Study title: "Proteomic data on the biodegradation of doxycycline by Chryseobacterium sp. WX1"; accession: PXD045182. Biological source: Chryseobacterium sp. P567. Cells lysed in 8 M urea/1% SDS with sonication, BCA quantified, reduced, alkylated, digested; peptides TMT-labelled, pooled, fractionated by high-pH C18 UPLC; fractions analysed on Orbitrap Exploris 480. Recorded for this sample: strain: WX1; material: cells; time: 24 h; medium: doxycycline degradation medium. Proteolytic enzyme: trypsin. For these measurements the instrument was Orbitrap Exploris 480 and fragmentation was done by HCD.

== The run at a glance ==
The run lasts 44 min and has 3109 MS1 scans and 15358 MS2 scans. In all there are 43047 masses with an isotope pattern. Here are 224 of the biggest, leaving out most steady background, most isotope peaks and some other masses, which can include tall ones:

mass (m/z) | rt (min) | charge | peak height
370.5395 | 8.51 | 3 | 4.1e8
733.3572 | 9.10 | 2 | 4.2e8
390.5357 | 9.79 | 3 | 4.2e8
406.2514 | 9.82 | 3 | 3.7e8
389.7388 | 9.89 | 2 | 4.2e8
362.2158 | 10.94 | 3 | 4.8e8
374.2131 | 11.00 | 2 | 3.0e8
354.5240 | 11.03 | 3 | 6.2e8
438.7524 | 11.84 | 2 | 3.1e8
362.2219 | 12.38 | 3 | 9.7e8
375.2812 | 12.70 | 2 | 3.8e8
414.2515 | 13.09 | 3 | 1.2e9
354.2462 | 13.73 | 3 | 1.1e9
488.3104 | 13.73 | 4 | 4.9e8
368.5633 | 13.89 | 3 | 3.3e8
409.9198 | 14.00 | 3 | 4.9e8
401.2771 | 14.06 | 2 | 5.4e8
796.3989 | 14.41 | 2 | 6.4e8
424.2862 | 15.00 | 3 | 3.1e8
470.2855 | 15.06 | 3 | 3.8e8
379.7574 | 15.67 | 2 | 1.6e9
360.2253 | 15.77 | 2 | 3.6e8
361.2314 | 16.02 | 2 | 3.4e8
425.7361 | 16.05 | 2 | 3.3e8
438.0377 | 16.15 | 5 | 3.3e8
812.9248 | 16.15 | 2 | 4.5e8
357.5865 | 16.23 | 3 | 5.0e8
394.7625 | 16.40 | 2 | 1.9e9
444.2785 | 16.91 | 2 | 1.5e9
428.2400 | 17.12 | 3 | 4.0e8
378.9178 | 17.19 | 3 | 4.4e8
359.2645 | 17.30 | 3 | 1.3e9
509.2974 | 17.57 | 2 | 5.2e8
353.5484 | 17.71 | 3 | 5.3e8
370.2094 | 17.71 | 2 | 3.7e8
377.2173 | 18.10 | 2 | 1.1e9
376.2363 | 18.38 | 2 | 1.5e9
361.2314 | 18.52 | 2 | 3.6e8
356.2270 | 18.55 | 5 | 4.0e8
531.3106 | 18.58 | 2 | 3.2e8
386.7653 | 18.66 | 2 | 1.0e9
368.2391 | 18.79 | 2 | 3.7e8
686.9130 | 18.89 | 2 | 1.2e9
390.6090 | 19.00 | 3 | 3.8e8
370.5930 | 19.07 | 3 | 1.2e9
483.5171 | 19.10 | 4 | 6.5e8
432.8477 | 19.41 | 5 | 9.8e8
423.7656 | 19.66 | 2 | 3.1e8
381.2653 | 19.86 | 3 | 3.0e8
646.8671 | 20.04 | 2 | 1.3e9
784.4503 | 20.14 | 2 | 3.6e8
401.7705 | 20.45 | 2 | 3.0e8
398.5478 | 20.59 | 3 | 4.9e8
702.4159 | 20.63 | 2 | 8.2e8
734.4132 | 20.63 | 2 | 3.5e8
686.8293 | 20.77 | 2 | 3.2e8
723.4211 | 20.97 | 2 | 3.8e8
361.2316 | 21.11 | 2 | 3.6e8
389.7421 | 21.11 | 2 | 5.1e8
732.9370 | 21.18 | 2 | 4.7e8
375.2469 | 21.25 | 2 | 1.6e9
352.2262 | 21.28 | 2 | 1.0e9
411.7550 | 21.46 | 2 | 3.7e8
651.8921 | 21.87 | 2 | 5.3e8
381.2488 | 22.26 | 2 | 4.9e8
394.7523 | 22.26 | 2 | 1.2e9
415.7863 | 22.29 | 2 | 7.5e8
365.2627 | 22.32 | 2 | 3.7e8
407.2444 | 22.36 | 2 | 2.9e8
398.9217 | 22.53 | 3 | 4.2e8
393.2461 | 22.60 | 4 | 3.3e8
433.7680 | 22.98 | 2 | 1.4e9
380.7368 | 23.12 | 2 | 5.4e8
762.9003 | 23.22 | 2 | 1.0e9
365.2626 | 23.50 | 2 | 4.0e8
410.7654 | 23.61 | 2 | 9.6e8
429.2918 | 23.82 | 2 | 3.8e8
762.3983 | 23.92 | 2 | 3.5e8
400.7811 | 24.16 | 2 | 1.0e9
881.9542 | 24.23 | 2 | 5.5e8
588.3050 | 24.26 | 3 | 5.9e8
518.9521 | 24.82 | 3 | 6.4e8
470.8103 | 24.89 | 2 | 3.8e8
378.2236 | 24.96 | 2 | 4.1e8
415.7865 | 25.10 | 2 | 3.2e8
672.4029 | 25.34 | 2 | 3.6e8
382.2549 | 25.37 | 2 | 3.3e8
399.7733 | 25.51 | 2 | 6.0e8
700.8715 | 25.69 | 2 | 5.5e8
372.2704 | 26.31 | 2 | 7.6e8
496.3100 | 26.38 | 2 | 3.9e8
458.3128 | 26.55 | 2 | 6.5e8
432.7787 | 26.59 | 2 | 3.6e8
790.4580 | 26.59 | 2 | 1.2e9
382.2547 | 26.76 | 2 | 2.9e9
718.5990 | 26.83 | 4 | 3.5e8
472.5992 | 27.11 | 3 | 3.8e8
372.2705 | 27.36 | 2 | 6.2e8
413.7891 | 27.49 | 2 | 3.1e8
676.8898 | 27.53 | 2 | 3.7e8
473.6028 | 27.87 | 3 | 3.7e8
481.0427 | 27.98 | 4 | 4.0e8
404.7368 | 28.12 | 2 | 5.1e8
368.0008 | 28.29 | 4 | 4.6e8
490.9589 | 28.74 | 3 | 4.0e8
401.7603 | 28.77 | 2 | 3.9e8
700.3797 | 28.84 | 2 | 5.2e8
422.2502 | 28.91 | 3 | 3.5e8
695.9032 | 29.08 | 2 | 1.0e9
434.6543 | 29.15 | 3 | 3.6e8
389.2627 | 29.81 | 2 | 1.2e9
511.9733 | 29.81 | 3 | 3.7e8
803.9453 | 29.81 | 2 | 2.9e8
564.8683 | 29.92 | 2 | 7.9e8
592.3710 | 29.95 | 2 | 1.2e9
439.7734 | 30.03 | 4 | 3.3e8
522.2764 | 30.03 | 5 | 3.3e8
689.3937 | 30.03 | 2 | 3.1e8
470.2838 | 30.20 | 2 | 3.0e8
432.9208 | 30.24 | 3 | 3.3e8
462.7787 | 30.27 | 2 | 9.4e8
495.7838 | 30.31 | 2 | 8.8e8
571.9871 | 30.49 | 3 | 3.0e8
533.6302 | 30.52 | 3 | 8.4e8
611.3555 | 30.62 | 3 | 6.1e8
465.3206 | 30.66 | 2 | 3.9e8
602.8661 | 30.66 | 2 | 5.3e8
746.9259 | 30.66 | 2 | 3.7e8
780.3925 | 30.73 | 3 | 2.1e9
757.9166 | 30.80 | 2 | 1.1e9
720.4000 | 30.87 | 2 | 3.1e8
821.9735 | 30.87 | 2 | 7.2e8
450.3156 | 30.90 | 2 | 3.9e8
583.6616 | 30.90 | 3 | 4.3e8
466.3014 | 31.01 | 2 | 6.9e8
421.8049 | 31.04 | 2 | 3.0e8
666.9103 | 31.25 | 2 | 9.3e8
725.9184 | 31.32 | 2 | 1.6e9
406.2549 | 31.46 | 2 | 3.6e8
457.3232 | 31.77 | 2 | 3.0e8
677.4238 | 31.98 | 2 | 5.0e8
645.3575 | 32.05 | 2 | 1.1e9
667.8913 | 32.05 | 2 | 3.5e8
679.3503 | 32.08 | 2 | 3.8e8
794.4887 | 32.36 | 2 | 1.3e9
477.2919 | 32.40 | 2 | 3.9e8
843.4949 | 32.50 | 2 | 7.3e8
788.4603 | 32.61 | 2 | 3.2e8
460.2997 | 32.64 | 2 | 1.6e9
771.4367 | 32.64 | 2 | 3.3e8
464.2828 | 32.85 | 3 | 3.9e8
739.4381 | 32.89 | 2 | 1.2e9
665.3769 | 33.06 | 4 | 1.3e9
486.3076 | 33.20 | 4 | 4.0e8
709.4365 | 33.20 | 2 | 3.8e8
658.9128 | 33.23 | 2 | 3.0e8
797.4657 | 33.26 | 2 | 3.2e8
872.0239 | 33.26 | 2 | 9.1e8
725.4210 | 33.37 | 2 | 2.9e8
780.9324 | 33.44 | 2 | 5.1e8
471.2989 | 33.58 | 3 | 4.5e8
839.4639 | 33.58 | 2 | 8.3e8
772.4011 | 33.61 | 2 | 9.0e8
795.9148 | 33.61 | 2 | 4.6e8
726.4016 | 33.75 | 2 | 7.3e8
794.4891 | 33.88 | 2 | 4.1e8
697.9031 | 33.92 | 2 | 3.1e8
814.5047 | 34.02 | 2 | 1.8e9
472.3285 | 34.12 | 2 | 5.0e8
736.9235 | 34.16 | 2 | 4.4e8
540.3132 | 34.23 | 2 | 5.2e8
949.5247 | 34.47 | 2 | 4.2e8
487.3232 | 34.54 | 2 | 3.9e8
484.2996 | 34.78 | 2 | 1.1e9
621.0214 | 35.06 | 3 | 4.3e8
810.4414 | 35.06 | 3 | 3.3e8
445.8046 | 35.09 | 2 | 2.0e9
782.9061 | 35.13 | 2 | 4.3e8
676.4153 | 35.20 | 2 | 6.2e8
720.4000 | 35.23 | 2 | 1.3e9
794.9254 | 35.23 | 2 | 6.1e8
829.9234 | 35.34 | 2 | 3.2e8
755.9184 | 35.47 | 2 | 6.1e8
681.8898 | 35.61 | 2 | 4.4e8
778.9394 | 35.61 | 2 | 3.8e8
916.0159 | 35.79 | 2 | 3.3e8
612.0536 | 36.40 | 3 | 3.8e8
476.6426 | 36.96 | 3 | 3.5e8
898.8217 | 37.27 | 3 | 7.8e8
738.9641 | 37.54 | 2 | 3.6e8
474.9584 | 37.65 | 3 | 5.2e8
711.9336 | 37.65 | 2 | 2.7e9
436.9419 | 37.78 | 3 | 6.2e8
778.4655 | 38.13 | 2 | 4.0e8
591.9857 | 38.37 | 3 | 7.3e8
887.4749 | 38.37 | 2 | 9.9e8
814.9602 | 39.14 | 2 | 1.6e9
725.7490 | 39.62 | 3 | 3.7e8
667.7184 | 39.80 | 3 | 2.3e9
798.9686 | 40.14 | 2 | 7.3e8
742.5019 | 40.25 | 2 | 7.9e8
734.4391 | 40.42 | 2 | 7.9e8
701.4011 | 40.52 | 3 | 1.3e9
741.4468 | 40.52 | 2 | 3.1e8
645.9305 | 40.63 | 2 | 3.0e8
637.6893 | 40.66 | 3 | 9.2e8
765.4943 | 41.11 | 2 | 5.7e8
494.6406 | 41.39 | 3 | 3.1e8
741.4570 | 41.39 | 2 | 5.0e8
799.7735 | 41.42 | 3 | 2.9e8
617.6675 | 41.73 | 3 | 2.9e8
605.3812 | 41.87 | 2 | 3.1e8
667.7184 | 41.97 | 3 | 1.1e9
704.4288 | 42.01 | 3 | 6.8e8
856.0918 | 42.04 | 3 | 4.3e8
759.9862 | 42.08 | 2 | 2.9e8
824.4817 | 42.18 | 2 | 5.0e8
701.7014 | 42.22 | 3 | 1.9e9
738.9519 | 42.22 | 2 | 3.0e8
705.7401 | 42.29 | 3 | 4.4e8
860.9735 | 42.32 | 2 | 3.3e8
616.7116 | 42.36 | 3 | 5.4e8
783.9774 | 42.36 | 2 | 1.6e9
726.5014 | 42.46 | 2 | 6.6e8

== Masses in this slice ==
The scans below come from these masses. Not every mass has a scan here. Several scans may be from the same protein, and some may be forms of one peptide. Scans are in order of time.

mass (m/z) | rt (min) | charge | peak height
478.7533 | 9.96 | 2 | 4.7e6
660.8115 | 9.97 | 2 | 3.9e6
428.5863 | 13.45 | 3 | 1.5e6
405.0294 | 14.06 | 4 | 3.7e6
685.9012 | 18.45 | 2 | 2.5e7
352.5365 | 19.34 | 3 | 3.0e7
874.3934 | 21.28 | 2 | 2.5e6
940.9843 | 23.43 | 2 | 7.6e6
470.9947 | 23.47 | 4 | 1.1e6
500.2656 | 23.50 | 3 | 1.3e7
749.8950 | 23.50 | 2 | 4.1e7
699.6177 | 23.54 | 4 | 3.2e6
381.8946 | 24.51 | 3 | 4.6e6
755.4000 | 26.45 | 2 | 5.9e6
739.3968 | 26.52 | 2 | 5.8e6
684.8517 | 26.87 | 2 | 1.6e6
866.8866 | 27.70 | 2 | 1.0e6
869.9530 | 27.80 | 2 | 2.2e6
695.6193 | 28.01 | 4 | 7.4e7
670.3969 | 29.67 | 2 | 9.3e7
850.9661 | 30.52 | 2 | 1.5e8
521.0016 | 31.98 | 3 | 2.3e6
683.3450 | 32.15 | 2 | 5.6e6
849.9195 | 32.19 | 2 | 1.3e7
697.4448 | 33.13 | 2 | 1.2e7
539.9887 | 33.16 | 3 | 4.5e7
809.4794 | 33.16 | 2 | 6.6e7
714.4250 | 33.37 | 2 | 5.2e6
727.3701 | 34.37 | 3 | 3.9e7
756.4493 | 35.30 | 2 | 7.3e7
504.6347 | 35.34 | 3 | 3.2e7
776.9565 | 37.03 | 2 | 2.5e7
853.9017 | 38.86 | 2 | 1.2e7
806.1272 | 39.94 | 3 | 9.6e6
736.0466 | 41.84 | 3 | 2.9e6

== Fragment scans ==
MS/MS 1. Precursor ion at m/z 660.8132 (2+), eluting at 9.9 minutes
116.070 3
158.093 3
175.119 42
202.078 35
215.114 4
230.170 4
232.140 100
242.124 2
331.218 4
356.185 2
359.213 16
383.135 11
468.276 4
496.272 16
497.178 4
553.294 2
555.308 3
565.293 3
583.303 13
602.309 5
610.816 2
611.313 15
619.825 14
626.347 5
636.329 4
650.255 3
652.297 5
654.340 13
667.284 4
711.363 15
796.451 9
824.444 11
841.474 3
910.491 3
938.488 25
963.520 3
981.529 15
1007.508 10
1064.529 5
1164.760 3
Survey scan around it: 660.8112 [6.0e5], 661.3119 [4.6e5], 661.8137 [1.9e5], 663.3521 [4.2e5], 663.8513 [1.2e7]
ID: (tmt)-EHSAGLNC(triox)GR (0.90)
From: Malate synthase (aceB, A0A411DK20, Chryseobacterium indologenes)
Matched peaks:
  158.093 y1-17
  175.119 y1
  215.114 y2-17
  230.170 tag ion
  232.140 y2
  331.218 a1
  356.185 b5^2+
  359.213 b1
  383.135 y3
  468.276 a2
  496.272 b2
  497.178 y4
  555.308 a3
  565.293 b3-18
  583.303 b3
  626.347 a4
  636.329 b4-18
  650.255 y6-17
  652.297 precursor-17^2+
  654.340 b4
  667.284 y6
  711.363 b5
  796.451 a6
  824.444 b6
  910.491 a7
  938.488 b7

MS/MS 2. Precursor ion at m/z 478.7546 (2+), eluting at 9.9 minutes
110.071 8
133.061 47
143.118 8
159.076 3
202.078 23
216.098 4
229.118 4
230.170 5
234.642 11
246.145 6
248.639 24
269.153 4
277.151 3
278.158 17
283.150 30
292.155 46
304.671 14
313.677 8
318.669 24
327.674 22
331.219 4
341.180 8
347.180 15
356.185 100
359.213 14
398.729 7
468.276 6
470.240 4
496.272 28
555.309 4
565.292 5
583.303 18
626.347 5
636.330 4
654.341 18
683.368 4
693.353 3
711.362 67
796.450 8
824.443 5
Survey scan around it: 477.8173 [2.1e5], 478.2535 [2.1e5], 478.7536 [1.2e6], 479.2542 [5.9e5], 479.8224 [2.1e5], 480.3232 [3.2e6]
Against scan 1, the neutral mass is about 364.12 Da lighter. The two peak together, so the shorter may have broken off the longer in the ion source. Recurring here: that scan's b1, b2, b3, b4, b5, b5^2+ and b6. Moved by the same mass: that scan's y4 to 133.061 (y1 here).
ID: (tmt)-EHSAGLN (0.99)
From: Malate synthase (aceB, A0A411DK20, Chryseobacterium indologenes)
Matched peaks:
  110.071 immonium H
  133.061 y1
  159.076 int SA
  216.098 int SAG
  229.118 y2-17
  230.170 tag ion
  246.145 y2
  318.669 b4-18^2+
  327.674 b4^2+
  331.219 a1
  347.180 b5-18^2+
  356.185 b5^2+
  359.213 b1
  468.276 a2
  470.240 precursor-17^2+
  496.272 b2
  555.309 a3
  565.292 b3-18
  583.303 b3
  626.347 a4
  636.330 b4-18
  654.341 b4
  683.368 a5
  693.353 b5-18
  711.362 b5
  796.450 a6
  824.443 b6

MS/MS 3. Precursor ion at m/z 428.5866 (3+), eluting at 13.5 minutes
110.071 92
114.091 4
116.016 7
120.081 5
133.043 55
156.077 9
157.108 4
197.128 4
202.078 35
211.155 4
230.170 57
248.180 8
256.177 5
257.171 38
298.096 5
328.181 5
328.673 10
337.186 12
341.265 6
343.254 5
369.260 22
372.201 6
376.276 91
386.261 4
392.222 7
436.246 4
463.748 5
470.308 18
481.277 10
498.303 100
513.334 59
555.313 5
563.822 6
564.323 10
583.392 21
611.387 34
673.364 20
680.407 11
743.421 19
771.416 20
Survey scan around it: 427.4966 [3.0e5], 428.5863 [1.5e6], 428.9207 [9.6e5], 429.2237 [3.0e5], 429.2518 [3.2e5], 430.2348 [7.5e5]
ID: RVIEIC(cam)HK(tmt) (0.99)
From: Malate synthase (aceB, A0A411DK20, Chryseobacterium indologenes)
Matched peaks:
  110.071 immonium H
  120.081 b2-17^2+
  133.043 immonium C(cam)
  230.170 tag ion
  256.177 b2
  257.171 y2^2+
  298.096 int C(cam)H
  328.673 y3-17^2+
  337.186 y3^2+
  341.265 a3
  369.260 b3
  376.276 y1
  470.308 a4
  481.277 b4-17
  498.303 b4
  513.334 y2
  564.323 y7^2+
  583.392 a5
  611.387 b5
  673.364 y3
  743.421 a6
  771.416 b6

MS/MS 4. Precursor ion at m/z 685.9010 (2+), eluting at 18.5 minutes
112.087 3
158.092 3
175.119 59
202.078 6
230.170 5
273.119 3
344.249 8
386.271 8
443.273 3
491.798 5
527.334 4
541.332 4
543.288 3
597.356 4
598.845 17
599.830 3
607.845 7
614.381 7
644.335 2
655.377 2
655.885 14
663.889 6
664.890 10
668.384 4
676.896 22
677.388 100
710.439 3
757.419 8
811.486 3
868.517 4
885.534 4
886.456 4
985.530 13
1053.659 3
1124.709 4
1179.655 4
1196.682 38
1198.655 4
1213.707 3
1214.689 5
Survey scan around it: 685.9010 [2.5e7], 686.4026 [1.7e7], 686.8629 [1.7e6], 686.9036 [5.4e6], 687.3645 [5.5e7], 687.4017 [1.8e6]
ID: (tmt)-RVEITGPVDR (0.99)
From: Malate synthase (aceB, A0A411DK20, Chryseobacterium indologenes)
Matched peaks:
  112.087 immonium R-17
  158.092 y1-17
  175.119 y1
  230.170 tag ion
  273.119 y2-17
  386.271 b1
  443.273 b6^2+
  491.798 b7^2+
  541.332 b8^2+
  543.288 y5
  597.356 b3-17
  598.845 b9^2+
  614.381 b3
  644.335 y6
  676.896 precursor-18^2+
  677.388 precursor-17^2+
  710.439 b4-17
  757.419 y7
  811.486 b5-17
  885.534 b6
  886.456 y8
  985.530 y9
  1179.655 b9-17
  1196.682 b9

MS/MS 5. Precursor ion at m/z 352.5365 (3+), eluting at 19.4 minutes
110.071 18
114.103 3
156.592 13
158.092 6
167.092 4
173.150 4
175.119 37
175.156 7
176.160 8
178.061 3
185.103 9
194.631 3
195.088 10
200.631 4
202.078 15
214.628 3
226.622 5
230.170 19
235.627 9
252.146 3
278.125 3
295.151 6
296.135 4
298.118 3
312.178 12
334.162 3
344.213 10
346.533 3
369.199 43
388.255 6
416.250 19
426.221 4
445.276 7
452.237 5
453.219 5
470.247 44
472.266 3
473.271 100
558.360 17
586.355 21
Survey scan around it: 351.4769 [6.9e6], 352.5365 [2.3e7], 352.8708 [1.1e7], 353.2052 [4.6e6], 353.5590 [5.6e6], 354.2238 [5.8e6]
ID: (tmt)-WGLTGHR (0.99)
From: S1/P1 Nuclease (EU348_11205, A0A411DMY0, Chryseobacterium indologenes)
Matched peaks:
  110.071 immonium H
  156.592 y2^2+
  158.092 y1-17
  167.092 int GH-28
  175.119 y1
  185.103 y3^2+
  195.088 int GH
  226.622 y4-18^2+
  230.170 tag ion
  235.627 y4^2+
  278.125 int TGH-18
  295.151 y2-17
  296.135 int TGH
  312.178 y2
  346.533 precursor-18^3+
  369.199 y3
  388.255 a1
  416.250 b1
  445.276 a2
  452.237 y4-18
  453.219 y4-17
  470.247 y4
  473.271 b2
  558.360 a3
  586.355 b3

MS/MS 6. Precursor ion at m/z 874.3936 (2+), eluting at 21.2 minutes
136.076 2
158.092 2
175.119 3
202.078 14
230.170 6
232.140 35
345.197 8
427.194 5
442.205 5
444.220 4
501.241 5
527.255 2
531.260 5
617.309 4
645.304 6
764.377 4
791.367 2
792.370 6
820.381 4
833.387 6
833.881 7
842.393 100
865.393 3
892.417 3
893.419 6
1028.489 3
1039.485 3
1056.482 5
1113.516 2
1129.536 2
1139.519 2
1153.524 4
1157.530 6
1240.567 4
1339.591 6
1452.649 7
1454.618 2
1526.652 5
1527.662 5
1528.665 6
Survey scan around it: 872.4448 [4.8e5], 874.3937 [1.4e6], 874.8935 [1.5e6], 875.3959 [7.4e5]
ID: (tmt)-DGENFTYTM(ox)PDGR (0.99)
From: Activator of HSP90 ATPase (EU348_05360, A0A411DJV3, Chryseobacterium indologenes)
Matched peaks:
  136.076 immonium Y
  158.092 y1-17
  175.119 y1
  230.170 tag ion
  232.140 y2
  345.197 b1
  427.194 y4-17
  444.220 y4
  527.255 y5-64
  531.260 b3
  617.309 a4
  645.304 b4
  764.377 a5
  791.367 y7-64
  792.370 b5
  842.393 precursor-64^2+
  865.393 precursor-18^2+
  892.417 y8-64
  893.419 b6
  1028.489 a7
  1039.485 y9-64
  1056.482 b7
  1129.536 a8
  1139.519 b8-18
  1153.524 y10-64
  1157.530 b8
  1240.567 b9-64
  1339.591 y12-64
  1452.649 b11-64

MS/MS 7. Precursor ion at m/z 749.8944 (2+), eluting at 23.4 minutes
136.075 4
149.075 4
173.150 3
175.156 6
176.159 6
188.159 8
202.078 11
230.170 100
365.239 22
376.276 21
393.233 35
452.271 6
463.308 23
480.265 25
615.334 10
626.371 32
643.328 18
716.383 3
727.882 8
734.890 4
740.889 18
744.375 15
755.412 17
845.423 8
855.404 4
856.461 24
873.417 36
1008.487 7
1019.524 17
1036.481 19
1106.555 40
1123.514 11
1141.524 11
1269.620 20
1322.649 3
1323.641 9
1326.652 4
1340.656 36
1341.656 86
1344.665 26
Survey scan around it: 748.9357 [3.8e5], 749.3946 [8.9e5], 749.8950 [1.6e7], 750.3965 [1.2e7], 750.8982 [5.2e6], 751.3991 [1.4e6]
ID: (tmt)-YSYTEYSK(tmt) (0.99)
From: S1/P1 Nuclease (EU348_11205, A0A411DMY0, Chryseobacterium indologenes)
Matched peaks:
  136.075 immonium Y
  230.170 tag ion
  365.239 a1
  376.276 y1
  393.233 b1
  452.271 a2
  463.308 y2
  480.265 b2
  615.334 a3
  626.371 y3
  643.328 b3
  716.383 a4
  740.889 precursor-18^2+
  744.375 b4
  755.412 y4
  845.423 a5
  855.404 b5-18
  856.461 y5
  873.417 b5
  1008.487 a6
  1019.524 y6
  1036.481 b6
  1106.555 y7
  1123.514 b7

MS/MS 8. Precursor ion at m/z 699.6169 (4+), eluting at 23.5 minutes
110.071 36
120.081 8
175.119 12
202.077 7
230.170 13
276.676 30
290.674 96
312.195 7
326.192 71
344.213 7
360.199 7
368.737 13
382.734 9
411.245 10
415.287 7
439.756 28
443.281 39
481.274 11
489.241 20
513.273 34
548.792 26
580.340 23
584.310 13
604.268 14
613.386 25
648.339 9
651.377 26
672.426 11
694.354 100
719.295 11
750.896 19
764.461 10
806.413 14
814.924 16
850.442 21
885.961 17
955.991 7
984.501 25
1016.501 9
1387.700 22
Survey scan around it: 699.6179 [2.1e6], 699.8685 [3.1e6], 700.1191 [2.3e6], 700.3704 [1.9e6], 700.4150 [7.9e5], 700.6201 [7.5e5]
ID: (tmt)-NVHAIGGM(ox)AAQIPVK(tmt)DDDEANR (0.99)
From: a variant or close relative of Malate synthase (aceB, A0A411DK20, Chryseobacterium indologenes)
Matched peaks:
  110.071 immonium H
  175.119 y1
  230.170 tag ion
  290.674 b3^2+
  326.192 b4^2+
  344.213 b1
  360.199 y3
  382.734 b5^2+
  411.245 b6^2+
  415.287 a2
  439.756 b7^2+
  443.281 b2
  489.241 y4
  513.273 b8^2+
  548.792 b9^2+
  580.340 b3
  584.310 b10^2+
  604.268 y5
  648.339 b11^2+
  651.377 b4
  694.354 y10^2+
  719.295 y6
  750.896 y11^2+
  764.461 b5
  806.413 y12-17^2+
  814.924 y12^2+
  850.442 y13^2+
  885.961 y14^2+
  984.501 y17-64^2+
  1016.501 y17^2+
  1387.700 y10

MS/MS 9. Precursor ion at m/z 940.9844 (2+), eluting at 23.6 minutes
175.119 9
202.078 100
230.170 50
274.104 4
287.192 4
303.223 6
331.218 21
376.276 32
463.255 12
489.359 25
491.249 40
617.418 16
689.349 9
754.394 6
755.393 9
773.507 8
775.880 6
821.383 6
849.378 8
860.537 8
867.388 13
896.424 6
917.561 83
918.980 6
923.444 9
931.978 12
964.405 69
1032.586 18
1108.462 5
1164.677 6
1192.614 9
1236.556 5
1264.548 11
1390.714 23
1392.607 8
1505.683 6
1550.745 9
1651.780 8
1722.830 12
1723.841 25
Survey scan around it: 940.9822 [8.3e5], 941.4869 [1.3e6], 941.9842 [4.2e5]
ID: (tmt)-TC(cam)PTC(cam)N(deam)GSGVQLK(tmt) (0.99)
From: Chaperone protein DnaJ (dnaJ, A0A1Z3VXR9, Chryseobacterium indologenes)
Matched peaks:
  230.170 tag ion
  303.223 a1
  331.218 b1
  376.276 y1
  463.255 a2
  489.359 y2
  491.249 b2
  617.418 y3
  689.349 b4
  773.507 y5
  775.880 y12^2+
  821.383 a5
  849.378 b5
  860.537 y6
  917.561 y7
  931.978 precursor-18^2+
  964.405 b6
  1032.586 y8
  1108.462 b8
  1192.614 y9
  1236.556 a10
  1264.548 b10
  1390.714 y11
  1392.607 b11
  1505.683 b12
  1550.745 y12

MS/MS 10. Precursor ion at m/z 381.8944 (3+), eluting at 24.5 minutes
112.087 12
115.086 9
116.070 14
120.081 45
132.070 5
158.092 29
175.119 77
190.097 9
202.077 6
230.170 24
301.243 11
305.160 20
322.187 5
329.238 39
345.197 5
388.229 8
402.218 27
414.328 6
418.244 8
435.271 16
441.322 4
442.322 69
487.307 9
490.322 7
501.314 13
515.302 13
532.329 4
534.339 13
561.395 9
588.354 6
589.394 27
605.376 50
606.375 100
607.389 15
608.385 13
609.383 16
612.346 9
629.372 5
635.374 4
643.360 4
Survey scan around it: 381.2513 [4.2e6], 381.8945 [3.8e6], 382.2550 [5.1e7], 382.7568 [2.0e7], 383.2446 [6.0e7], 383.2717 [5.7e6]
ID: (tmt)-DGIQLNVR (0.95)
From: Chaperone protein DnaJ (dnaJ, A0A1Z3VXR9, Chryseobacterium indologenes)
Matched peaks:
  112.087 immonium R-17
  158.092 y1-17
  175.119 y1
  230.170 tag ion
  345.197 b1
  388.229 y3
  402.218 b2
  487.307 a3
  501.314 y4
  515.302 b3
  612.346 y5-17
  629.372 y5
  643.360 b4

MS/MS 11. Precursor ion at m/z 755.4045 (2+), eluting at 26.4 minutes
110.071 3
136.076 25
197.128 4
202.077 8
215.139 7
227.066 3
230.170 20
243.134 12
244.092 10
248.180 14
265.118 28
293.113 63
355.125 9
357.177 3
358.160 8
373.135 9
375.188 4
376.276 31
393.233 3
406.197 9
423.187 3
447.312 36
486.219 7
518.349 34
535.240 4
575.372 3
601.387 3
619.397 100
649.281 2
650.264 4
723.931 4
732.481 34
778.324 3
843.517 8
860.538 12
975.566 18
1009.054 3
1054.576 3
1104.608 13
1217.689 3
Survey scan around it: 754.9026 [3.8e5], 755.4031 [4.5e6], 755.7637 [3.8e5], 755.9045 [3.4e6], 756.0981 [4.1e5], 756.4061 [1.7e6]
ID: YEIEDQITAAK(tmt) (0.99)
From: S9 family peptidase (EU348_14890, A0A411DPV5, Chryseobacterium indologenes)
Matched peaks:
  136.076 immonium Y
  197.128 int IT-18
  215.139 int IT
  230.170 tag ion
  243.134 int EI
  244.092 int DQ
  265.118 a2
  293.113 b2
  355.125 int EDQ-18
  357.177 int DQI
  358.160 int IED
  373.135 int EDQ
  376.276 y1
  406.197 b3
  447.312 y2
  486.219 int IEDQ
  518.349 y3
  535.240 b4
  601.387 y4-18
  619.397 y4
  650.264 b5
  732.481 y5
  778.324 b6
  843.517 y6-17
  860.538 y6
  975.566 y7
  1104.608 y8
  1217.689 y9

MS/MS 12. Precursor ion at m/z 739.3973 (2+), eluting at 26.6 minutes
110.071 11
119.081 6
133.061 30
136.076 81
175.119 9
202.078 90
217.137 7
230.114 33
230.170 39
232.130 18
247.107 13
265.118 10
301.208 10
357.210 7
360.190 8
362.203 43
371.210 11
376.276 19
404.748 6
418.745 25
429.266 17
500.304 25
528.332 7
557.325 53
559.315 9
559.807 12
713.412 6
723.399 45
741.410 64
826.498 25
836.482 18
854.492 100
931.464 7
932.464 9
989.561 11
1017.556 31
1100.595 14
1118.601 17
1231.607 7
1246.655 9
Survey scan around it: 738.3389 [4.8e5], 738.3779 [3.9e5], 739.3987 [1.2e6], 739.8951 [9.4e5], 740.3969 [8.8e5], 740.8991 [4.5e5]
ID: (tmt)-AQAGPSLYTQVN (0.99)
From: S1/P1 Nuclease (EU348_11205, A0A411DMY0, Chryseobacterium indologenes)
Matched peaks:
  133.061 y1
  136.076 immonium Y
  230.114 int TQ
  230.170 tag ion
  232.130 y2
  247.107 int YT-18
  265.118 int YT
  301.208 b1
  360.190 y3
  429.266 b2
  500.304 b3
  557.325 b4
  713.412 a6
  723.399 b6-18
  741.410 b6
  826.498 a7
  836.482 b7-18
  854.492 b7
  989.561 a8
  1017.556 b8
  1100.595 b9-18
  1118.601 b9
  1246.655 b10

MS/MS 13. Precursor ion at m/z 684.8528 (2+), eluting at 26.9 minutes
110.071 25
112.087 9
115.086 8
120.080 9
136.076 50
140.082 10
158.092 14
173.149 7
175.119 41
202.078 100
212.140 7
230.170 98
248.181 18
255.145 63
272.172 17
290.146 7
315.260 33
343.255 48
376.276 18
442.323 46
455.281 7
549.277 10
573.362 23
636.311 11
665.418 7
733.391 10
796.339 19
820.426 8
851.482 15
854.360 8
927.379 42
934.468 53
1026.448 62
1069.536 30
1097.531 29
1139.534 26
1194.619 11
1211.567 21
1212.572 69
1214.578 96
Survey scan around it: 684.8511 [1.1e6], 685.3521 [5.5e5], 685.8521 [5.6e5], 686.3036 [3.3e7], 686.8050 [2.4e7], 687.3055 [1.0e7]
ID: (tmt)-LVMC(cam)SGGYPR (0.99)
From: Phosphoribosylamine--glycine ligase (purD, A0A411DLZ5, Chryseobacterium indologenes)
Matched peaks:
  112.087 immonium R-17
  136.076 immonium Y
  158.092 y1-17
  175.119 y1
  230.170 tag ion
  255.145 y2-17
  272.172 y2
  315.260 a1
  343.255 b1
  442.323 b2
  549.277 y5
  573.362 b3
  636.311 y6
  733.391 b4
  796.339 y7
  820.426 b5
  927.379 y8
  934.468 b7
  1026.448 y9
  1069.536 a8
  1097.531 b8

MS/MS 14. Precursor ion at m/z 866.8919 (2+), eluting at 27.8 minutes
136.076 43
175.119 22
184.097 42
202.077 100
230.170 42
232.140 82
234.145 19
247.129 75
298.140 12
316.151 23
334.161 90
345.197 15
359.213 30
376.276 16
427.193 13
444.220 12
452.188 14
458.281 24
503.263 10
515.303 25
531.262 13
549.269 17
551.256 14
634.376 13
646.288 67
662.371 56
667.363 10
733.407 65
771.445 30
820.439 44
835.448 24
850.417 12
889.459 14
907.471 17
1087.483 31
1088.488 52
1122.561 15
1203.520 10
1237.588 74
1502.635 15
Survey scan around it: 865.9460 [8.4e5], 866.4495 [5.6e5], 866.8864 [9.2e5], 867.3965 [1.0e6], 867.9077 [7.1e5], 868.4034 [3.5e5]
Relative to scan 6, the neutral mass is about 15.00 Da lighter. Shared peaks include that scan's b1, b3, y1, y2 and y4.
ID: (tmt)-DGEN(deam)FTYTMPDGR (0.99)
From: Activator of HSP90 ATPase (EU348_05360, A0A411DJV3, Chryseobacterium indologenes)
Matched peaks:
  136.076 immonium Y
  175.119 y1
  230.170 tag ion
  232.140 y2
  345.197 b1
  427.193 y4-17
  444.220 y4
  503.263 a3
  531.262 b3
  646.288 b4
  1087.483 y9

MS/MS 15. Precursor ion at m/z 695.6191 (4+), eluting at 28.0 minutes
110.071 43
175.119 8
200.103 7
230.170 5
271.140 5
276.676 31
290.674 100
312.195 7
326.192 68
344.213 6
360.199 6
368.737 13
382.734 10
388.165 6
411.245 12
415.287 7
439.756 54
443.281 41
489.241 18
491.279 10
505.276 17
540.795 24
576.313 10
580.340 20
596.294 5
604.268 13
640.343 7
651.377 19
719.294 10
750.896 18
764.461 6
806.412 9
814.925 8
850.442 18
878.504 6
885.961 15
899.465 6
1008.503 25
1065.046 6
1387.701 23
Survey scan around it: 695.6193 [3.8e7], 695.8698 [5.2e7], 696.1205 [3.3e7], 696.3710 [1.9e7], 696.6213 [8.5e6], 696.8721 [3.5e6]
Relative to scan 8, the neutral mass is about 15.99 Da lighter. Recurring here: that scan's y4, y5, y6, y10, y11^2+, y12^2+, y13^2+ and y14^2+. Shifted by that mass, divided by the ion's charge: that scan's b8^2+ to 505.276, b9^2+ to 540.795, b10^2+ to 576.313, b11^2+ to 640.343, y17^2+ to 1008.503.
ID: (tmt)-NVHAIGGMAAQIPVK(tmt)DDDEANR (0.99)
From: a variant or close relative of Malate synthase (aceB, A0A411DK20, Chryseobacterium indologenes)
Matched peaks:
  110.071 immonium H
  175.119 y1
  200.103 int AQ
  230.170 tag ion
  271.140 int AAQ
  290.674 b3^2+
  326.192 b4^2+
  344.213 b1
  360.199 y3
  382.734 b5^2+
  411.245 b6^2+
  415.287 a2
  439.756 b7^2+
  443.281 b2
  489.241 y4
  505.276 b8^2+
  540.795 b9^2+
  576.313 b10^2+
  580.340 b3
  596.294 y8^2+
  604.268 y5
  640.343 b11^2+
  651.377 b4
  719.294 y6
  750.896 y11^2+
  764.461 b5
  806.412 y12-17^2+
  814.925 y12^2+
  850.442 y13^2+
  878.504 b7
  885.961 y14^2+
  899.465 int PVK(tmt)DDD
  1008.503 y17^2+
  1065.046 y18^2+
  1387.701 y10

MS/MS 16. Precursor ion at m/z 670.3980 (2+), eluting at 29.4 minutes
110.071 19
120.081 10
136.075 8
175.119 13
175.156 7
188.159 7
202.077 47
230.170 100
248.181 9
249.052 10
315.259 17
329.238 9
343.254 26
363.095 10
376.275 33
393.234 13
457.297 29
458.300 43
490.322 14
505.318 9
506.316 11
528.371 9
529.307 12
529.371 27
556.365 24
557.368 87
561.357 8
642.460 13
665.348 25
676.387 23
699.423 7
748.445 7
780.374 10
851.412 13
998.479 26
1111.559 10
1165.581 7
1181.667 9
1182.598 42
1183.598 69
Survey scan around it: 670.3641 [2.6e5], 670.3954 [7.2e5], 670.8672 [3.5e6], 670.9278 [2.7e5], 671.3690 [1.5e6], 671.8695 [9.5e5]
ID: (tmt)-YLLESEK(tmt) (0.75)
From: Hydroxyacid dehydrogenase (EG352_13580, A0AAD0YUR9, Chryseobacterium indologenes), if the peptide is right
Matched peaks:
  136.075 immonium Y
  230.170 tag ion
  376.275 y1
  393.234 b1
  505.318 y2
  506.316 b2
  748.445 b4

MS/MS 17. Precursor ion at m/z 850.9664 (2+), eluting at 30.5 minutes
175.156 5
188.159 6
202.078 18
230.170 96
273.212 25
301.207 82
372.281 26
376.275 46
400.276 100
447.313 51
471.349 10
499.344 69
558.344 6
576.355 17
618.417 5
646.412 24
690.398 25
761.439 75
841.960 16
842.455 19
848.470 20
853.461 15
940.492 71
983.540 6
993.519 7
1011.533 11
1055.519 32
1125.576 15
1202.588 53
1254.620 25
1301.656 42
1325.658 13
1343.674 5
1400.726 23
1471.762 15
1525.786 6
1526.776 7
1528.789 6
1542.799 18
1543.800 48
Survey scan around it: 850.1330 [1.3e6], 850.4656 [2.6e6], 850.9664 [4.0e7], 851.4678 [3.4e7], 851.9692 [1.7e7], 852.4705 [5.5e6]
ID: (tmt)-AVVFDSYNEAK(tmt) (0.99)
From: a variant or close relative of Phosphoribosylamine--glycine ligase (purD, A0A411DLZ5, Chryseobacterium indologenes)
Matched peaks:
  230.170 tag ion
  273.212 a1
  301.207 b1
  372.281 a2
  376.275 y1
  400.276 b2
  447.313 y2
  471.349 a3
  499.344 b3
  558.344 y3-18
  576.355 y3
  618.417 a4
  646.412 b4
  690.398 y4
  761.439 b5
  841.960 precursor-18^2+
  842.455 precursor-17^2+
  848.470 b6
  853.461 y5
  940.492 y6
  983.540 a7
  993.519 b7-18
  1011.533 b7
  1055.519 y7
  1125.576 b8
  1202.588 y8
  1254.620 b9
  1301.656 y9
  1325.658 b10
  1400.726 y10

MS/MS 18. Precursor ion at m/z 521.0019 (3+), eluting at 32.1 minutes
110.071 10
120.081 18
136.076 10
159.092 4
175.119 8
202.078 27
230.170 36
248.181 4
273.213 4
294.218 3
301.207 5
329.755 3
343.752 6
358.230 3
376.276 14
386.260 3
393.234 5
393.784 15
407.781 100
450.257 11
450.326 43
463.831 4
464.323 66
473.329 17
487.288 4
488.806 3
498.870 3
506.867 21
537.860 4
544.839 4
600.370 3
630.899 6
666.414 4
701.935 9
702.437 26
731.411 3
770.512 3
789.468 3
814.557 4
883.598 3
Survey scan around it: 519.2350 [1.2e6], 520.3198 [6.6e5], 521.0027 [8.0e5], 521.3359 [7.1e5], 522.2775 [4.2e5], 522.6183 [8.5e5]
ID: (tmt)-AWIMK(tmt)PK(tmt) (0.90)
From: S9 family peptidase (EU348_14890, A0A411DPV5, Chryseobacterium indologenes)
Matched peaks:
  159.092 immonium W
  230.170 tag ion
  273.213 a1
  301.207 b1
  376.276 y1
  473.329 y2
  487.288 b2
  537.860 y5^2+
  544.839 b5^2+
  600.370 b3
  630.899 y6^2+
  731.411 b4

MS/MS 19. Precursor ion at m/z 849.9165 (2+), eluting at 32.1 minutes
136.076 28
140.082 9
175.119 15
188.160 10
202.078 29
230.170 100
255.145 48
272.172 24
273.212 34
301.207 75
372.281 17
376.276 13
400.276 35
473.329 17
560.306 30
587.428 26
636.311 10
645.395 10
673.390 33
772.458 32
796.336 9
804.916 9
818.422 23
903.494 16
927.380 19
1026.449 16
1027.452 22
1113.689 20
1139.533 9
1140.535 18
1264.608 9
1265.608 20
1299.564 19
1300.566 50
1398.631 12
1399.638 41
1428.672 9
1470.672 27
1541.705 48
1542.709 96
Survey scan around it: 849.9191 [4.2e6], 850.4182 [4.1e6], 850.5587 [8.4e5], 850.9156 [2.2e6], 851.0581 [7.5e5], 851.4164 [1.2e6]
Against scan 13, the neutral mass is about 330.13 Da heavier. Shared peaks include scan 13's y1, y2, y6, y7, y8 and y9. Moved by the same mass: scan 13's b1 to 673.390 (b4 here), b2 to 772.458 (b5 here), b3 to 903.494 (b6 here), b7 to 1264.608 (b10 here).
ID: (tmt)-AVC(cam)LVMC(cam)SGGYPR (0.99)
From: Phosphoribosylamine--glycine ligase (purD, A0A411DLZ5, Chryseobacterium indologenes)
Matched peaks:
  136.076 immonium Y
  175.119 y1
  230.170 tag ion
  255.145 y2-17
  272.172 y2
  273.212 a1
  301.207 b1
  372.281 a2
  400.276 b2
  560.306 b3
  636.311 y6
  645.395 a4
  673.390 b4
  772.458 b5
  796.336 y7
  903.494 b6
  927.380 y8
  1026.449 y9
  1139.533 y10
  1264.608 b10
  1299.564 y11
  1398.631 y12

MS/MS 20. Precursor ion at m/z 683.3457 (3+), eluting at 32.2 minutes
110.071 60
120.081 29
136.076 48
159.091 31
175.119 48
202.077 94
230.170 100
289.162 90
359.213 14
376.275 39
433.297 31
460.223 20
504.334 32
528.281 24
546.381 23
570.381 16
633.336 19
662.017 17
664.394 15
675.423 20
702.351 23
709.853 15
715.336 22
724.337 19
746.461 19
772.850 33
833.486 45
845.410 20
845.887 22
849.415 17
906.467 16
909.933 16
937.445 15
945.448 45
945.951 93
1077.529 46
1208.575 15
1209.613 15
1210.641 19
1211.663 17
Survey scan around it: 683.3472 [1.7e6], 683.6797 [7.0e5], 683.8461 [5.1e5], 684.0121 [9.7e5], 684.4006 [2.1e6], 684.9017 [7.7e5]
ID: no confident match

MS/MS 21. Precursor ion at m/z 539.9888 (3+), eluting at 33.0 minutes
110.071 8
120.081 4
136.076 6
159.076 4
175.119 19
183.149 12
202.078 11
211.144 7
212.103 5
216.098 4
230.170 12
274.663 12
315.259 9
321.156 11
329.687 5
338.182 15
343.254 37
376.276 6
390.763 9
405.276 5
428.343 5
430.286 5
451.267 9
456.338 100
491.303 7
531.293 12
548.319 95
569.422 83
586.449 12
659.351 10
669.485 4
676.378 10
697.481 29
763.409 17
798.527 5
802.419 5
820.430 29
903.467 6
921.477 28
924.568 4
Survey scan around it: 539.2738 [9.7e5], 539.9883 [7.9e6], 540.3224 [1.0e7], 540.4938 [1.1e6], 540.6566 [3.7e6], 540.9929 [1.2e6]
ID: (tmt)-ILLQTGSQPIYR (0.99)
From: S9 family peptidase (EU348_14890, A0A411DPV5, Chryseobacterium indologenes)
Matched peaks:
  136.076 immonium Y
  159.076 int TG
  175.119 y1
  183.149 int PI-28
  211.144 int PI
  216.098 int SQ
  230.170 tag ion
  274.663 y4^2+
  315.259 a1
  321.156 y2-17
  338.182 y2
  343.254 b1
  428.343 a2
  451.267 y3
  456.338 b2
  531.293 y4-17
  548.319 y4
  569.422 b3
  659.351 y5-17
  669.485 a4
  676.378 y5
  697.481 b4
  763.409 y6
  798.527 b5
  802.419 y7-18
  820.430 y7
  903.467 y8-18
  921.477 y8
  924.568 b7-18

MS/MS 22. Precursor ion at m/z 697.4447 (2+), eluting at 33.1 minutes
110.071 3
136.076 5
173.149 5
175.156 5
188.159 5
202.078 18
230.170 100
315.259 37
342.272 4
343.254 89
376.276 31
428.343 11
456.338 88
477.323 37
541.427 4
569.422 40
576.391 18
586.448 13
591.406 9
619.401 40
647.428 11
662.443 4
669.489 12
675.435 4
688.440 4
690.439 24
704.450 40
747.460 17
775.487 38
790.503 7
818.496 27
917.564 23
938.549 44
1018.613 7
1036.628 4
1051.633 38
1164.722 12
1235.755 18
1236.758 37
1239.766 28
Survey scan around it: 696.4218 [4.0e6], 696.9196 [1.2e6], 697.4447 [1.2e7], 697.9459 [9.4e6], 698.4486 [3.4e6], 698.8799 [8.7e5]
ID: (tmt)-LLYAGAVTK(tmt) (0.99)
From: Phosphoribosylamine--glycine ligase (purD, A0A411DLZ5, Chryseobacterium indologenes)
Matched peaks:
  136.076 immonium Y
  230.170 tag ion
  315.259 a1
  343.254 b1
  376.276 y1
  428.343 a2
  456.338 b2
  477.323 y2
  576.391 y3
  591.406 a3
  619.401 b3
  647.428 y4
  662.443 a4
  688.440 precursor-18^2+
  690.439 b4
  704.450 y5
  747.460 b5
  775.487 y6
  790.503 a6
  818.496 b6
  917.564 b7
  938.549 y7
  1018.613 b8
  1051.633 y8

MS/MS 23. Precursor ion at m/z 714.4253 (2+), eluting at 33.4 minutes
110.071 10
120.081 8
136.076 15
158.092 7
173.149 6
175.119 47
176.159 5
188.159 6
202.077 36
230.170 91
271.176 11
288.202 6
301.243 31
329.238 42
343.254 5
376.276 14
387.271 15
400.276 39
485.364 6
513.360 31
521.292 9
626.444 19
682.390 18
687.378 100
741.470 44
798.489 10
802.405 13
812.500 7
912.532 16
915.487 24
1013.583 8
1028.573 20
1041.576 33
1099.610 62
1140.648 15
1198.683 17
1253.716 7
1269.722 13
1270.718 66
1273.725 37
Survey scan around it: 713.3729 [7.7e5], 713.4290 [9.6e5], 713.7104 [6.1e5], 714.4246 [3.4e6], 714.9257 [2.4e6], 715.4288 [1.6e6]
ID: (tmt)-VAILDGNEVIR (0.99)
From: Aspartate--tRNA ligase (aspS, A0AAD0YWH6, Chryseobacterium indologenes)
Matched peaks:
  158.092 y1-17
  175.119 y1
  230.170 tag ion
  271.176 y2-17
  288.202 y2
  301.243 a1
  329.238 b1
  387.271 y3
  400.276 b2
  485.364 a3
  513.360 b3
  626.444 b4
  687.378 y6
  741.470 b5
  798.489 b6
  802.405 y7
  912.532 b7
  915.487 y8
  1013.583 a8
  1028.573 y9
  1041.576 b8
  1099.610 y10
  1140.648 b9

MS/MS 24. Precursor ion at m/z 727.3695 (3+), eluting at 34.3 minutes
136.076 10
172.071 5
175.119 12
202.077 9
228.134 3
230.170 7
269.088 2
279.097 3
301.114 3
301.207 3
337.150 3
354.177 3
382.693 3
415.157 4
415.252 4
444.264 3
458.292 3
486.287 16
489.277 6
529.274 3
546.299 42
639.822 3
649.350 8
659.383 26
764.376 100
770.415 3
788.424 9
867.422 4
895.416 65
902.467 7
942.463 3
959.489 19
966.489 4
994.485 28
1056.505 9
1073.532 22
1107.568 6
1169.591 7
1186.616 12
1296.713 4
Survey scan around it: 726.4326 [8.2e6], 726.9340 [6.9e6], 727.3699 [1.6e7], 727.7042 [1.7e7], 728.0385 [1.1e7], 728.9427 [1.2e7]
ID: (tmt)-ANAYDMVLNGNEIGGGSIR (0.99)
From: Aspartate--tRNA ligase (aspS, A0AAD0YWH6, Chryseobacterium indologenes)
Matched peaks:
  136.076 immonium Y
  172.071 int NG
  175.119 y1
  228.134 int LN
  230.170 tag ion
  279.097 int YD
  301.114 int GNE
  301.207 b1
  415.157 int NGNE
  415.252 b2
  458.292 a3
  486.287 b3
  489.277 y5
  529.274 y6-17
  546.299 y6
  649.350 b4
  659.383 y7
  764.376 b5
  770.415 y8-18
  788.424 y8
  867.422 a6
  895.416 b6
  902.467 y9
  942.463 y10-17
  959.489 y10
  966.489 a7
  994.485 b7
  1056.505 y11-17
  1073.532 y11
  1107.568 b8
  1169.591 y12-17
  1186.616 y12

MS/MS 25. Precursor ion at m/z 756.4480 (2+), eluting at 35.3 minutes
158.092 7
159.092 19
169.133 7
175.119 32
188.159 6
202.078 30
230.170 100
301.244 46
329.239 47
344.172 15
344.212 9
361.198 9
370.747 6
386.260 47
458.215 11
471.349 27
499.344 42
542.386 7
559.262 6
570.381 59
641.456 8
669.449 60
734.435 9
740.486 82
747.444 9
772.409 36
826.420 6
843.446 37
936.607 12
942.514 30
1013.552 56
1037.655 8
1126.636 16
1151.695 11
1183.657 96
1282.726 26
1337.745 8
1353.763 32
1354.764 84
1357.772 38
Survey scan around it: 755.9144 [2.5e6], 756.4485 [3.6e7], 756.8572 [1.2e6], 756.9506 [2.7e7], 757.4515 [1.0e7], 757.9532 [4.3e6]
ID: (tmt)-VGIAVAPVTNWR (0.99)
From: S9 family peptidase (EU348_14890, A0A411DPV5, Chryseobacterium indologenes)
Matched peaks:
  158.092 y1-17
  159.092 immonium W
  175.119 y1
  230.170 tag ion
  301.244 a1
  329.239 b1
  344.172 y2-17
  361.198 y2
  386.260 b2
  458.215 y3-17
  471.349 a3
  499.344 b3
  542.386 a4
  559.262 y4-17
  570.381 b4
  641.456 a5
  669.449 b5
  740.486 b6
  747.444 precursor-18^2+
  772.409 y6
  826.420 y7-17
  843.446 y7
  936.607 b8
  942.514 y8
  1013.552 y9
  1037.655 b9
  1126.636 y10
  1151.695 b10
  1183.657 y11

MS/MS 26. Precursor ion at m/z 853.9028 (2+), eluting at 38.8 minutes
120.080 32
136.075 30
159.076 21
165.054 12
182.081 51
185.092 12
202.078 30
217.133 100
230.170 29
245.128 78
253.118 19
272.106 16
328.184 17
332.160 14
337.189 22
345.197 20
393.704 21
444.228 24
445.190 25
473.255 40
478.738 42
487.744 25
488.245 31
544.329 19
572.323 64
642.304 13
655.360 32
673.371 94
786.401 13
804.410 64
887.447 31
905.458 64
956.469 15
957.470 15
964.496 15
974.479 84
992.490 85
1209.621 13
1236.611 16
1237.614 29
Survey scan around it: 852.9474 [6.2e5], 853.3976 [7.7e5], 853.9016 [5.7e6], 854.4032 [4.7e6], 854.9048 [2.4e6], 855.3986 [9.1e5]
ID: (tmt)-DQVTMTSPFMSAY (0.99)
From: Malate synthase (aceB, A0A411DK20, Chryseobacterium indologenes)
Matched peaks:
  120.080 immonium F
  136.075 immonium Y
  159.076 int SA
  182.081 y1
  185.092 int SP
  217.133 int PF-28
  230.170 tag ion
  245.128 int PF
  253.118 y2
  332.160 int SPF
  345.197 b1
  473.255 b2
  544.329 a3
  572.323 b3
  655.360 b4-18
  673.371 b4
  786.401 b5-18
  804.410 b5
  887.447 b6-18
  905.458 b6
  964.496 a7
  974.479 b7-18
  992.490 b7
  1236.611 b9

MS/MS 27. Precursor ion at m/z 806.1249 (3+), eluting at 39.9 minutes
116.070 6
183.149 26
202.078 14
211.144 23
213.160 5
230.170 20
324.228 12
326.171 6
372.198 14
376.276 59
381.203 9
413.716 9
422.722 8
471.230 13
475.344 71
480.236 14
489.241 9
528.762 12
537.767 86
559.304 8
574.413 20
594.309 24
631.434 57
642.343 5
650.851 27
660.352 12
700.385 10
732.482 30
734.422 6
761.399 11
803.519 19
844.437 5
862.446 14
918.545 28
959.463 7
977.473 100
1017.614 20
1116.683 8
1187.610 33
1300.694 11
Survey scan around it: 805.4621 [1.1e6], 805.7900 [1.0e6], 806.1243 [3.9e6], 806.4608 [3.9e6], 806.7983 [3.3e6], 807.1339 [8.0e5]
ID: (tmt)-GTGNTTTDPLVVIDGTGVIK(tmt) (0.80)
From: C1q domain-containing protein (EG352_00800, A0AAD1DU45, Chryseobacterium indologenes), if the peptide is right
Matched peaks:
  230.170 tag ion
  326.171 int DPL
  376.276 y1
  559.304 b4
  642.343 b5-18
  660.352 b5
  761.399 b6
  803.519 y6
  844.437 b7-18
  862.446 b7
  918.545 y7
  959.463 b8-18
  977.473 b8
  1187.610 b10

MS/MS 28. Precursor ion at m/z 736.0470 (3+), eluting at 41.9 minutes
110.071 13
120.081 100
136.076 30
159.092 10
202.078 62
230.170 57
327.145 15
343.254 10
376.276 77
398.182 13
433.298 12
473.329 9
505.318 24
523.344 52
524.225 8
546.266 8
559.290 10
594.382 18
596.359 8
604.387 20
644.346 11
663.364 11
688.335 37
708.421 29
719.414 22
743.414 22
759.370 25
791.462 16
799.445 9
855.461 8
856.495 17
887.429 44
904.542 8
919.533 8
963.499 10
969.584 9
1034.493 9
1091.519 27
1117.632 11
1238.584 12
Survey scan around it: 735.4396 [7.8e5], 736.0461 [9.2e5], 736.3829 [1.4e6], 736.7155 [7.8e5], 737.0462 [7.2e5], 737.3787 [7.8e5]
ID: (tmt)-EEAEAQFGFLM(ox)NAFK(tmt) (0.99)
From: Aspartate--tRNA ligase (aspS, A0AAD0YWH6, Chryseobacterium indologenes)
Matched peaks:
  120.081 immonium F
  230.170 tag ion
  376.276 y1
  523.344 y2
  559.290 b3
  594.382 y3
  688.335 b4
  708.421 y4
  759.370 b5
  791.462 y5-64
  855.461 y5
  887.429 b6
  904.542 y6-64
  1034.493 b7
  1091.519 b8
  1238.584 b9

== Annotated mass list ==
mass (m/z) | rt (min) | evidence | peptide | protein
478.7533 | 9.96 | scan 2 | (tmt)-EHSAGLN | aceB
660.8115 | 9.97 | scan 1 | (tmt)-EHSAGLNC(triox)GR | aceB
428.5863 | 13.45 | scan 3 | RVIEIC(cam)HK(tmt) | aceB
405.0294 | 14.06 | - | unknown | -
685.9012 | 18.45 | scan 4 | (tmt)-RVEITGPVDR | aceB
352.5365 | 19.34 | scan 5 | (tmt)-WGLTGHR | S1/P1 Nuclease (A0A411DMY0)
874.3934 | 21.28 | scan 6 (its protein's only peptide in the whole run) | (tmt)-DGENFTYTM(ox)PDGR | Activator of HSP90 ATPase (A0A411DJV3) (rests on one peptide)
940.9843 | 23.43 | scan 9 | (tmt)-TC(cam)PTC(cam)N(deam)GSGVQLK(tmt) | dnaJ
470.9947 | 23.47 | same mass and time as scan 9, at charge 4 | (tmt)-TC(cam)PTC(cam)N(deam)GSGVQLK(tmt) | dnaJ
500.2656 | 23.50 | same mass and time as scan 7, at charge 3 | (tmt)-YSYTEYSK(tmt) | S1/P1 Nuclease (A0A411DMY0)
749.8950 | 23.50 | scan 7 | (tmt)-YSYTEYSK(tmt) | S1/P1 Nuclease (A0A411DMY0)
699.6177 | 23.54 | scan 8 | (tmt)-NVHAIGGM(ox)AAQIPVK(tmt)DDDEANR | a variant or close relative of aceB
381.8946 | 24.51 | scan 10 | (tmt)-DGIQLNVR | dnaJ
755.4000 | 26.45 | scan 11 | YEIEDQITAAK(tmt) | S9 family peptidase (A0A411DPV5)
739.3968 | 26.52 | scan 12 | (tmt)-AQAGPSLYTQVN | S1/P1 Nuclease (A0A411DMY0)
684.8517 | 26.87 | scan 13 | (tmt)-LVMC(cam)SGGYPR | purD
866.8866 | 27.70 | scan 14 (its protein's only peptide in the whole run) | (tmt)-DGEN(deam)FTYTMPDGR | Activator of HSP90 ATPase (A0A411DJV3) (rests on one peptide)
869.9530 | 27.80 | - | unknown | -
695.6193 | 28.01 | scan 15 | (tmt)-NVHAIGGMAAQIPVK(tmt)DDDEANR | a variant or close relative of aceB
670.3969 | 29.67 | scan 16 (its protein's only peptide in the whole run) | (tmt)-YLLESEK(tmt) (uncertain) | Hydroxyacid dehydrogenase (A0AAD0YUR9), if the peptide is right (rests on one peptide)
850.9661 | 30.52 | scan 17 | (tmt)-AVVFDSYNEAK(tmt) | a variant or close relative of purD
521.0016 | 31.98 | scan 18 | (tmt)-AWIMK(tmt)PK(tmt) | S9 family peptidase (A0A411DPV5)
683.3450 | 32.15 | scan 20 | unknown | -
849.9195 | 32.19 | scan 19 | (tmt)-AVC(cam)LVMC(cam)SGGYPR | purD
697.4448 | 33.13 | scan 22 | (tmt)-LLYAGAVTK(tmt) | purD
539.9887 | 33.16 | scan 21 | (tmt)-ILLQTGSQPIYR | S9 family peptidase (A0A411DPV5)
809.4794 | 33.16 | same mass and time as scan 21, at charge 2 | (tmt)-ILLQTGSQPIYR | S9 family peptidase (A0A411DPV5)
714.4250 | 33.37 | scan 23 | (tmt)-VAILDGNEVIR | aspS
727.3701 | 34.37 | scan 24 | (tmt)-ANAYDMVLNGNEIGGGSIR | aspS
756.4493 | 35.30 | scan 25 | (tmt)-VGIAVAPVTNWR | S9 family peptidase (A0A411DPV5)
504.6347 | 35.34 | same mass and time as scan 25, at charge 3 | (tmt)-VGIAVAPVTNWR | S9 family peptidase (A0A411DPV5)
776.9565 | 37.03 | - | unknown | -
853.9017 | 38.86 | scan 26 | (tmt)-DQVTMTSPFMSAY | aceB
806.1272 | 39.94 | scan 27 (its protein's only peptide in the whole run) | (tmt)-GTGNTTTDPLVVIDGTGVIK(tmt) (uncertain) | C1q domain-containing protein (A0AAD1DU45), if the peptide is right (rests on one peptide)
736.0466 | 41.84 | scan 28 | (tmt)-EEAEAQFGFLM(ox)NAFK(tmt) | aspS

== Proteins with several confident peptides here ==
- Scans 1, 2, 3, 4, 8, 15 and 26: 6 peptides of Malate synthase (aceB, A0A411DK20, Chryseobacterium indologenes) or of its close relatives.
- Scans 5, 7 and 12: 3 peptides of S1/P1 Nuclease (EU348_11205, A0A411DMY0, Chryseobacterium indologenes). These scans cover residues 23-29, 100-111 and 183-190 of its 263 residues.
- Scans 9 and 10: 2 peptides of Chaperone protein DnaJ (dnaJ, A0A1Z3VXR9, Chryseobacterium indologenes). These scans cover residues 158-170 and 224-231 of its 372 residues.
- Scans 11, 18, 21 and 25: 4 peptides of S9 family peptidase (EU348_14890, A0A411DPV5, Chryseobacterium indologenes). These scans cover residues 88-99, 473-479, 550-560 and 598-609 of its 709 residues.
- Scans 13, 17, 19 and 22: 4 peptides of Phosphoribosylamine--glycine ligase (purD, A0A411DLZ5, Chryseobacterium indologenes) or of its close relatives.
- Scans 23, 24 and 28: 3 peptides of Aspartate--tRNA ligase (aspS, A0AAD0YWH6, Chryseobacterium indologenes). These scans cover residues 468-486, 505-519 and 536-546 of its 584 residues.